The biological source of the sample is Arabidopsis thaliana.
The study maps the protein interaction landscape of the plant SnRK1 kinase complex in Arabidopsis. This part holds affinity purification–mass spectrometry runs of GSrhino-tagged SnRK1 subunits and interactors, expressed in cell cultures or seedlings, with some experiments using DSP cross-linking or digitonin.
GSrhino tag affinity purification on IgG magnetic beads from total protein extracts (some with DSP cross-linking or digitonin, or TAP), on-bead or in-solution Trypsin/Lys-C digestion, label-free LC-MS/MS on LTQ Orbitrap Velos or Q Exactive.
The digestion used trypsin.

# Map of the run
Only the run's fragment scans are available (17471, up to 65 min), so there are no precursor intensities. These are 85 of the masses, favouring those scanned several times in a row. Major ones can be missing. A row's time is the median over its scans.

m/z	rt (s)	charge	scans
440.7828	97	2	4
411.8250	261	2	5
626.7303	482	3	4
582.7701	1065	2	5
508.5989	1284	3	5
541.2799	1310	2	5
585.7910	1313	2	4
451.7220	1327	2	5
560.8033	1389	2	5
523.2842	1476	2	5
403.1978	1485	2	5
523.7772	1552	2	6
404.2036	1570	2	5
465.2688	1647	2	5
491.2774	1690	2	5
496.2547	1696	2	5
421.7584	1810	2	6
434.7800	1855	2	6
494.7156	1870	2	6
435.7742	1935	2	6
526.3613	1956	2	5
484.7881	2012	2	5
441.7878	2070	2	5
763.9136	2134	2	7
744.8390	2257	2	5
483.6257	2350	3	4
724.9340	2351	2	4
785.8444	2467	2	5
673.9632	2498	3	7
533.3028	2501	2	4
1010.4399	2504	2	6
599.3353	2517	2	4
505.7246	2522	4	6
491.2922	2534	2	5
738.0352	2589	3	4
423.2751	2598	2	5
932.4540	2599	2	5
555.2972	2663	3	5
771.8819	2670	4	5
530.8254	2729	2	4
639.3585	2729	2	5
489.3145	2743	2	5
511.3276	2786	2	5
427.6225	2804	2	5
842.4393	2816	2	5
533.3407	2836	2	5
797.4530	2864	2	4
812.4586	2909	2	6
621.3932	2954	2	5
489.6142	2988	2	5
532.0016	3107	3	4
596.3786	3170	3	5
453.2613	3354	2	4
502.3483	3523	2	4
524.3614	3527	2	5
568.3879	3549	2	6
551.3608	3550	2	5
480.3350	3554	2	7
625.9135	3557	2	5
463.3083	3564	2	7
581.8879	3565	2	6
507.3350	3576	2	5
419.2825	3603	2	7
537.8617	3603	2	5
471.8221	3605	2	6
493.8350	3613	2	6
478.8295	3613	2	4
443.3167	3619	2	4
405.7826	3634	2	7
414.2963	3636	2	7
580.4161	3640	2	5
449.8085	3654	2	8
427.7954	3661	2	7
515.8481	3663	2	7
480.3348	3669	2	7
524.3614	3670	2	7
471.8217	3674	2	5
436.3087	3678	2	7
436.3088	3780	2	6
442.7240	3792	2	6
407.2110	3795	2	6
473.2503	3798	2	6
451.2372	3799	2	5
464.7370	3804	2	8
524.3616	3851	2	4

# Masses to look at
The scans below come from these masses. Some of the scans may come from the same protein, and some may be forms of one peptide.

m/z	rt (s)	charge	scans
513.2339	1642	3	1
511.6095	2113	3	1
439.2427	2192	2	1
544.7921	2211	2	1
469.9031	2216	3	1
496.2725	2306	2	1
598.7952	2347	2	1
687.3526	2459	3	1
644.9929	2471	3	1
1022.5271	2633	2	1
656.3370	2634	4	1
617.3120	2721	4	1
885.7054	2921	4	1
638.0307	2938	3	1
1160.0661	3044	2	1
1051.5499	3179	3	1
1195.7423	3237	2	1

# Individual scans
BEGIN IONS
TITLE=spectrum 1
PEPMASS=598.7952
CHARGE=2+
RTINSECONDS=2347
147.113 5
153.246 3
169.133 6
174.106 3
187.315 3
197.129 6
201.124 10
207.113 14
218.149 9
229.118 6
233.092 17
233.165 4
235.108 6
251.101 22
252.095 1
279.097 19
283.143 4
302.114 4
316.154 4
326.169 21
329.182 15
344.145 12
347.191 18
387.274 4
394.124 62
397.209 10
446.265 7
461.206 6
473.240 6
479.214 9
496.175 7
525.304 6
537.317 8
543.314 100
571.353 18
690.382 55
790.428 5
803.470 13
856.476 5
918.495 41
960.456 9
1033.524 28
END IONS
Fragment ions: {"y(1)": 147.113, "y(2)": 218.149, "y(3)": 347.191, "y(4)": 446.265, "y(5)": 543.314, "y(6)": 690.382, "y(7)": 803.470, "y(8)": 918.495, "y(9)": 1033.524, "b(2)": 279.097, "b(3)": 394.124, "y(2)-NH3": 201.124, "y(3)-H2O": 329.182, "y(5)-H2O": 525.304, "a(2)": 251.101, "int. PV-CO": 169.133, "int. PV": 197.129, "int. DL": 229.118, "int. PVE": 326.169, "int. DDL": 344.145, "int. PVEA": 397.209, "int. DLFP": 473.240}
Proposed sequence: YDDLFPVEAK
Match probability: 0.99

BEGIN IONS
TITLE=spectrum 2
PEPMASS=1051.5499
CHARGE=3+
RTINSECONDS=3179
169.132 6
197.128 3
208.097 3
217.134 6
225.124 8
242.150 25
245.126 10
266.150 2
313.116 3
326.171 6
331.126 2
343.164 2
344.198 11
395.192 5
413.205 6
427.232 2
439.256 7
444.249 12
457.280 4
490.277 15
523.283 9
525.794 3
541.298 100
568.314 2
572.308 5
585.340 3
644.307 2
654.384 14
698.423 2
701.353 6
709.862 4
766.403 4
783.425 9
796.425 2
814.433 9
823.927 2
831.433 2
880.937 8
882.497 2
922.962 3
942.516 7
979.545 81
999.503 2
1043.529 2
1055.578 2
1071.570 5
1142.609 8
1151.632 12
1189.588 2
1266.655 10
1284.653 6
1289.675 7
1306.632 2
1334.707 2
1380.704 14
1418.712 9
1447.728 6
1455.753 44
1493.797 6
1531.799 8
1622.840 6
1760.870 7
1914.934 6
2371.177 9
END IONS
Fragment ions: {"y(4)": 444.249, "y(5)": 541.298, "y(6)": 654.384, "y(7)": 783.425, "y(8)": 882.497, "y(9)": 979.545, "y(9)++": 490.277, "y(10)++": 525.794, "y(11)": 1151.632, "y(12)": 1266.655, "y(13)": 1380.704, "y(14)": 1493.797, "y(15)": 1622.840, "y(23)++": 1284.653, "b(2)": 242.150, "b(5)": 585.340, "b(6)": 698.423, "b(9)": 1055.578, "y(5)-H2O": 523.283, "y(7)-NH3": 766.403, "y(26)-NH3++": 1447.728, "b(2)-NH3": 225.124, "b(5)-NH3": 568.314, "b(7)-NH3": 796.425, "b(18)-NH3++": 1043.529, "int. PV-CO": 169.132, "int. PV": 197.128, "int. PPA": 266.150, "int. NDT-H2O": 313.116, "int. PVE": 326.171, "int. NDT": 331.126, "int. LND": 343.164, "int. PFV": 344.198, "int. PPAE": 395.192, "int. PVEL": 439.256, "int. PFVL": 457.280, "int. PFVLD": 572.308, "int. PFVLDE": 701.353}
Proposed sequence: IQPFVLDELKEAFELNDTAPVELPPAEK
Match probability: 0.99

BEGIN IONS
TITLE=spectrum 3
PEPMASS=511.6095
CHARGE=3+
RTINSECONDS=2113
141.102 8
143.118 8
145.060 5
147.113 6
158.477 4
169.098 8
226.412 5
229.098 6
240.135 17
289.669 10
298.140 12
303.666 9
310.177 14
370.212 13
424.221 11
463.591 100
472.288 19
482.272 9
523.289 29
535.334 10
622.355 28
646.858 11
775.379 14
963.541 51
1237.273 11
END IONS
Fragment ions: {"y(1)": 147.113, "y(2)": 310.177, "y(3)": 424.221, "y(4)": 523.289, "y(5)": 622.355, "y(8)": 963.541, "y(8)++": 482.272, "y(12)+++": 463.591, "b(2)": 145.060, "int. PAE": 298.140}
Proposed sequence: SGPAEKPMIVVNYK
Match probability: 0.99

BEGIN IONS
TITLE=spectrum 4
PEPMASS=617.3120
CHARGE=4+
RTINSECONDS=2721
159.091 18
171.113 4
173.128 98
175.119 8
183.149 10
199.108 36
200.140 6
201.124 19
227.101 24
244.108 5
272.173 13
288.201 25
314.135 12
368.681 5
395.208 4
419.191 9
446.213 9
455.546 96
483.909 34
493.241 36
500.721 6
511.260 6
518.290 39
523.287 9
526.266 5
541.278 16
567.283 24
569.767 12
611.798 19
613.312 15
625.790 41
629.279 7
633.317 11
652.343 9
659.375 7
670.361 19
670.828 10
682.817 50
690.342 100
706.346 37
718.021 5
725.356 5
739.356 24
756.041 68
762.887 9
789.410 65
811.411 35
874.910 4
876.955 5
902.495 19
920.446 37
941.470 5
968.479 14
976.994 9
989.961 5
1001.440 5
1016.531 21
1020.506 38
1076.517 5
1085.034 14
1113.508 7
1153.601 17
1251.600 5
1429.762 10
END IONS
Fragment ions: {"y(1)": 175.119, "y(2)": 288.201, "y(4)": 518.290, "y(5)": 633.317, "y(6)": 690.342, "y(7)": 789.410, "y(7)++": 395.208, "y(8)": 902.495, "y(9)": 1016.531, "y(10)": 1153.601, "y(12)": 1429.762, "y(16)++": 920.446, "y(17)++": 976.994, "y(18)++": 1020.506, "y(19)++": 1085.034, "y(20)+++": 756.041, "y(20)++++": 567.283, "b(2)": 201.124, "y(17)-NH3++": 968.479, "y(19)-NH3++": 1076.517, "a(2)": 173.128, "int. PE-CO": 199.108, "int. PE": 227.101, "int. PES": 314.135, "int. PESLSD": 629.279}
Proposed sequence: SLPESLSDAHYLHNLVGDTEIR
Match probability: 0.99

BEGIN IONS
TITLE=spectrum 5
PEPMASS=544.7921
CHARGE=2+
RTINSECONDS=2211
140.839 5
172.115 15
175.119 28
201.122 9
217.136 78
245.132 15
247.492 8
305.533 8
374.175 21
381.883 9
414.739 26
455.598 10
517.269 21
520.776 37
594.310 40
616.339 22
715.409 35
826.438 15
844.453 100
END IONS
Fragment ions: {"y(1)": 175.119, "y(4)": 517.269, "y(5)": 616.339, "y(6)": 715.409, "y(7)": 844.453, "b(2)": 245.132, "b(3)": 374.175, "y(7)-H2O": 826.438, "a(2)": 217.136}
Proposed sequence: MIEVVLNDR
Match probability: 0.99

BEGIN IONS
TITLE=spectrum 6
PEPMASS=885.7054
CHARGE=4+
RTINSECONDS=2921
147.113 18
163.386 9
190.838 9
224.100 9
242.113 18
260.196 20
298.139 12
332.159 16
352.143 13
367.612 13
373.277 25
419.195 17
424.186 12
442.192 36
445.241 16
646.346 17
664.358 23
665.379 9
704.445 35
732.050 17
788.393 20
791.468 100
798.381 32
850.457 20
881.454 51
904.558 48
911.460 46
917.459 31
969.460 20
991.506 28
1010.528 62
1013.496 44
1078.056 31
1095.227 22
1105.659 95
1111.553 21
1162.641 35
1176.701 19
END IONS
Fragment ions: {"y(1)": 147.113, "y(2)": 260.196, "y(3)": 373.277, "y(6)": 704.445, "y(7)": 791.468, "y(8)": 904.558, "y(10)": 1162.641, "y(18)++": 1013.496, "b(3)": 242.113, "b(5)": 442.192, "b(8)": 798.381, "b(9)": 911.460, "b(10)": 1010.528, "b(3)-H2O": 224.100, "b(5)-H2O": 424.186, "parent-NH3++++": 881.454, "int. PAE": 298.139, "int. ISSM": 419.195}
Proposed sequence: SGPAEKPMIVVNYKGEDKEFSAEEISSMILIK
Match probability: 0.90

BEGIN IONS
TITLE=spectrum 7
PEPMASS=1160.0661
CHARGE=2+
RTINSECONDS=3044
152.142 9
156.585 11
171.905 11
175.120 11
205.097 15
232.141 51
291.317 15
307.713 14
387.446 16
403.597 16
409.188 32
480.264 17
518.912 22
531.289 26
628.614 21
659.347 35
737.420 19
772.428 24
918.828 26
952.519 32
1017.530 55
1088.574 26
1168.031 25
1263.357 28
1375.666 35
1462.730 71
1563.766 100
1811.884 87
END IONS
Fragment ions: {"y(1)": 175.120, "y(2)": 232.141, "y(5)": 531.289, "y(6)": 659.347, "y(7)": 772.428, "y(10)": 1017.530, "y(11)": 1088.574, "y(14)": 1375.666, "y(15)": 1462.730, "y(16)": 1563.766, "y(18)": 1811.884, "b(2)": 205.097, "b(4)": 409.188}
Proposed sequence: GFGFVTFTSSEAASSAIQALDGR
Match probability: 0.99

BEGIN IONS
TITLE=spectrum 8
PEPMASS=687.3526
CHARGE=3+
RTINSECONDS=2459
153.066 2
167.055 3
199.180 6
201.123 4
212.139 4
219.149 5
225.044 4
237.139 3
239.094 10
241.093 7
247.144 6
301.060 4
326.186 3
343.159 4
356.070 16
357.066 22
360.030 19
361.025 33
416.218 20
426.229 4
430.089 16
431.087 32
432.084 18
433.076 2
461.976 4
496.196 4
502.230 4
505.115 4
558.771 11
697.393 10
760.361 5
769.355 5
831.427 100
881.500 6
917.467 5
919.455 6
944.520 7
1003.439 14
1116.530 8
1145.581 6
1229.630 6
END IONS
Fragment ions: {"y(8)": 831.427, "y(8)++": 416.218, "y(9)": 944.520, "b(7)": 760.361, "b(9)": 1003.439, "b(9)++": 502.230, "b(10)": 1116.530, "b(10)++": 558.771, "b(11)": 1229.630}
Proposed sequence: KGEGM[Oxidation]QLDQLIPNASLSSR
Match probability: 0.60
Lower-ranked matches: anything else [0.40]

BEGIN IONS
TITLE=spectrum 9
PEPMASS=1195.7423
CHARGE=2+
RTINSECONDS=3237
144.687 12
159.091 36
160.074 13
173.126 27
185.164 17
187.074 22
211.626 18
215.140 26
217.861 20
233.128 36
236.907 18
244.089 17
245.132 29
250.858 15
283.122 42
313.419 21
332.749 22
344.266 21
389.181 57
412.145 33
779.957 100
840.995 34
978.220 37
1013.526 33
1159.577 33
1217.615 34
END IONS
Fragment ions: no assignments
Proposed sequence: not identified

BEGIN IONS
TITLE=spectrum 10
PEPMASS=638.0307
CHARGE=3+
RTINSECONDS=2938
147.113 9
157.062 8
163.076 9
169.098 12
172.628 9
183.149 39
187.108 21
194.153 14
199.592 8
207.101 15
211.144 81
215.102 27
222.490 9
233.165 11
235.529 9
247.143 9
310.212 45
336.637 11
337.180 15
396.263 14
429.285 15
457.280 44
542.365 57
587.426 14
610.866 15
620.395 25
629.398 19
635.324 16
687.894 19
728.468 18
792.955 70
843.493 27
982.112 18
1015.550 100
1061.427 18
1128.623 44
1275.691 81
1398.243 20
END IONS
Fragment ions: {"y(1)": 147.113, "y(5)": 542.365, "y(6)": 629.398, "y(7)": 728.468, "y(8)": 843.493, "y(10)": 1015.550, "y(11)": 1128.623, "y(12)": 1275.691, "y(13)++": 687.894, "y(15)++": 792.955, "b(2)": 215.102, "a(2)": 187.108, "int. IP-CO": 183.149, "int. IP": 211.144, "int. VF": 247.143, "int. PLV": 310.212, "int. PGLK": 396.263, "int. PLVF": 457.280}
Proposed sequence: VDIPLVFIGDDVSPGLKK
Match probability: 0.99

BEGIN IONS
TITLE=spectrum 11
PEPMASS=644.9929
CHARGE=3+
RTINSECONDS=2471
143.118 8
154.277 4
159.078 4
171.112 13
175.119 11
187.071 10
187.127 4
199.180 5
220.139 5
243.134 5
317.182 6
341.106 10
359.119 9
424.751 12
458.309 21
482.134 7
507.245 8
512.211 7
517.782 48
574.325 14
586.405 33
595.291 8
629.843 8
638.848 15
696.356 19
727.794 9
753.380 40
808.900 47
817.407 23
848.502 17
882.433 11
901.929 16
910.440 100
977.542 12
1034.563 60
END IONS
Fragment ions: {"y(1)": 175.119, "y(4)": 458.309, "y(5)": 586.405, "y(7)": 848.502, "y(7)++": 424.751, "y(8)": 977.542, "y(9)": 1034.563, "y(9)++": 517.782, "y(10)++": 574.325, "y(11)++": 638.848, "y(12)++": 696.356, "y(13)++": 753.380, "y(14)++": 817.407, "y(16)++": 910.440, "b(2)": 171.112, "y(11)-H2O++": 629.843, "y(14)-NH3++": 808.900, "y(16)-NH3++": 901.929, "a(2)": 143.118, "int. GE-CO": 159.078, "int. GE": 187.071, "int. EL": 243.134, "int. NDE-H2O": 341.106, "int. NDE": 359.119}
Proposed sequence: IGEQNDELGEFDKGIIR
Match probability: 0.99

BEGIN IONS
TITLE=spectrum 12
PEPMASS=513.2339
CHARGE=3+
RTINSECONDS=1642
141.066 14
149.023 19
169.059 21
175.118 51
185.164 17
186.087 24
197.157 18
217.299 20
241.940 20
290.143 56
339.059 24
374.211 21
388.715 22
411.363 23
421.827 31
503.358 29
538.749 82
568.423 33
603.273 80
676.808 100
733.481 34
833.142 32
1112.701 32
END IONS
Fragment ions: {"y(1)": 175.118, "y(2)": 290.143, "y(9)++": 538.749, "y(10)++": 603.273, "y(11)++": 676.808, "b(2)": 186.087, "b(2)-NH3": 169.059}
Proposed sequence: ANFESREDALDDR
Match probability: 0.90

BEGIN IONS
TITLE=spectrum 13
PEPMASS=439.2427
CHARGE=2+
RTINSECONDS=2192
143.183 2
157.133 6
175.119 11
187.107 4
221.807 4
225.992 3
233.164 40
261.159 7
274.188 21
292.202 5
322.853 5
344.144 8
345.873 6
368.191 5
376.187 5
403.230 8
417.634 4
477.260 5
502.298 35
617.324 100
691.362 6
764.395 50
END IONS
Fragment ions: {"y(1)": 175.119, "y(2)": 274.188, "y(3)": 403.230, "y(4)": 502.298, "y(5)": 617.324, "y(6)": 764.395, "b(2)": 261.159, "b(3)": 376.187, "a(2)": 233.164, "int. DVE": 344.144}
Proposed sequence: LFDVEVR
Match probability: 0.99

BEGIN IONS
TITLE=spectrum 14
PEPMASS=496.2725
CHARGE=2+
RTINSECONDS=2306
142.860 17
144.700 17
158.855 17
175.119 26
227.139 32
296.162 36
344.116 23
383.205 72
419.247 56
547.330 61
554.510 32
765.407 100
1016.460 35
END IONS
Fragment ions: {"y(1)": 175.119, "y(3)": 419.247, "y(4)": 547.330, "y(6)": 765.407, "y(6)++": 383.205, "b(2)": 227.139, "b(3)-H2O": 296.162}
Proposed sequence: [Acetyl]-ALSMKPFR
Match probability: 0.98

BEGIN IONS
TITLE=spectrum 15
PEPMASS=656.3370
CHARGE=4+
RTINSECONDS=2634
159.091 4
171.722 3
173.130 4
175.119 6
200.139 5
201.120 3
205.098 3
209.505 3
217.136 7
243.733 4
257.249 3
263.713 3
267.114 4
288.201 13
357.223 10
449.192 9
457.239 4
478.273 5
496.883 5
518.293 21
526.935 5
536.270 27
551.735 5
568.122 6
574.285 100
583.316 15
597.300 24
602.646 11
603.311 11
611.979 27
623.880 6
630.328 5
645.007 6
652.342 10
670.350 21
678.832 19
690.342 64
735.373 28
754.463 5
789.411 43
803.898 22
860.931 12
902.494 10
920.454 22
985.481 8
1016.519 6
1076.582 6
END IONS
Against scan 4, this peptide measures about 156.10 Da heavier. Recurring here: that scan's y(1), y(2), y(4), y(6), y(7), y(8), y(9) and y(16)++. Moved by the same mass: that scan's b(2) to 357.223 (b(3) here).
Fragment ions: {"y(1)": 175.119, "y(2)": 288.201, "y(4)": 518.293, "y(6)": 690.342, "y(7)": 789.411, "y(8)": 902.494, "y(9)": 1016.519, "y(16)++": 920.454, "b(3)": 357.223, "b(5)": 583.316, "b(6)": 670.350, "b(9)": 985.481, "b(11)++": 597.300, "b(12)++": 678.832, "b(13)++": 735.373, "b(14)++": 803.898, "b(14)+++": 536.270, "b(15)++": 860.931, "b(15)+++": 574.285, "b(16)+++": 611.979, "b(17)+++": 645.007, "b(6)-H2O": 652.342, "int. LHNL": 478.273}
Proposed sequence: RSLPESLSDAHYLHNLVGDTEIR
Match probability: 0.99

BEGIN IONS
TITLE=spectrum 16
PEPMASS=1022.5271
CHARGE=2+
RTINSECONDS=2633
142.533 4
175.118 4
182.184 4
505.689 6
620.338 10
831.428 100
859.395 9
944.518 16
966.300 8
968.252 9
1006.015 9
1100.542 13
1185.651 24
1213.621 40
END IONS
Fragment ions: {"y(1)": 175.118, "y(6)": 620.338, "y(8)": 831.428, "y(9)": 944.518, "y(11)": 1185.651, "b(8)": 859.395, "b(10)": 1100.542, "b(11)": 1213.621}
Proposed sequence: KGEGMQLDQLIPNASLSSR
Match probability: 0.90

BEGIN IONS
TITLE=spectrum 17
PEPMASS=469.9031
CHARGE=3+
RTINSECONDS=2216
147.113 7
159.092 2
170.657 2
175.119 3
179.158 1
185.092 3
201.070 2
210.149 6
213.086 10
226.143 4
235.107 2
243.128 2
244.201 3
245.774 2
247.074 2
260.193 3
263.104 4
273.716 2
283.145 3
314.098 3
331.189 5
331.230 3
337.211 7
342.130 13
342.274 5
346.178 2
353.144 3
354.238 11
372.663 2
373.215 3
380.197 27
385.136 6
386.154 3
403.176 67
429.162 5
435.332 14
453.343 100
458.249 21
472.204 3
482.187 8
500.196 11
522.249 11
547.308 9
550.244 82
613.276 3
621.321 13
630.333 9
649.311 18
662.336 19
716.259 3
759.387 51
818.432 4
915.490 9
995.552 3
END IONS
Fragment ions: {"y(1)": 147.113, "y(2)": 260.193, "y(3)": 331.230, "y(5)": 547.308, "y(6)": 662.336, "y(7)": 759.387, "y(7)++": 380.197, "b(3)": 403.176, "b(4)": 550.244, "b(5)": 649.311, "a(4)": 522.249, "a(5)": 621.321, "int. PD-CO": 185.092, "int. PD": 213.086, "int. DF-CO": 235.107, "int. MD": 247.074, "int. DF": 263.104, "int. PDE": 342.130, "int. PDES": 429.162, "int. PDESA": 500.196}
Proposed sequence: RMDFVPDESAIK
Match probability: 0.99

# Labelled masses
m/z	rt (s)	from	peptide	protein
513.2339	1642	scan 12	ANFESREDALDDR	hypothetical protein (A0A7G2E904)
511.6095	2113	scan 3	SGPAEKPMIVVNYK	HSP70-3
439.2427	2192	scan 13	LFDVEVR	hypothetical protein (A0A7G2F0D8)
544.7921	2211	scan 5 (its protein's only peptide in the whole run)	MIEVVLNDR	UBL5 (rests on one peptide)
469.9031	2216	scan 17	RMDFVPDESAIK	RPS17A (or a close relative)
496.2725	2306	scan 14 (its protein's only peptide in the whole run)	[Acetyl]-ALSMKPFR	FPA (rests on one peptide)
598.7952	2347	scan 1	YDDLFPVEAK	hypothetical protein (A0A7G2E904)
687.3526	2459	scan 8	KGEGM[Oxidation]QLDQLIPNASLSSR (uncertain)	MED19B, if the peptide is right
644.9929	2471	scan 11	IGEQNDELGEFDKGIIR	hypothetical protein (A0A7G2E4G7)
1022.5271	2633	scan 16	KGEGMQLDQLIPNASLSSR	MED19B
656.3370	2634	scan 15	RSLPESLSDAHYLHNLVGDTEIR	MED19B
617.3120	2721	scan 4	SLPESLSDAHYLHNLVGDTEIR	MED19B
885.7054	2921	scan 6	SGPAEKPMIVVNYKGEDKEFSAEEISSMILIK	HSP70-3
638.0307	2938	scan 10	VDIPLVFIGDDVSPGLKK	hypothetical protein (A0A7G2F0D8)
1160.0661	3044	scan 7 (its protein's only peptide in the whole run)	GFGFVTFTSSEAASSAIQALDGR	RBG3 (rests on one peptide)
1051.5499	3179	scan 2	IQPFVLDELKEAFELNDTAPVELPPAEK	MED19B
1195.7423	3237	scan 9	unassigned	-

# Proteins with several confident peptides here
- Scans 1 and 12: 2 peptides of hypothetical protein (AT9943_LOCUS7684, A0A7G2E904). These scans cover residues 78-87 and 95-107 of its 126 residues.
- Scans 2, 4, 15 and 16: 4 peptides of Probable mediator of RNA polymerase II transcription subunit 19b (MED19B, Q6NQD9). These scans cover residues 36-77 and 83-110 of its 207 residues. Scan 8 may belong here too.
- Scans 3 and 6: 2 peptides of Heat shock 70 kDa protein 3 (HSP70-3, O65719). These scans cover residues 99-130 of its 649 residues.
- Scans 10 and 13: 2 peptides of hypothetical protein (AT9943_LOCUS16460, A0A7G2F0D8). These scans cover residues 118-124 and 181-198 of its 277 residues.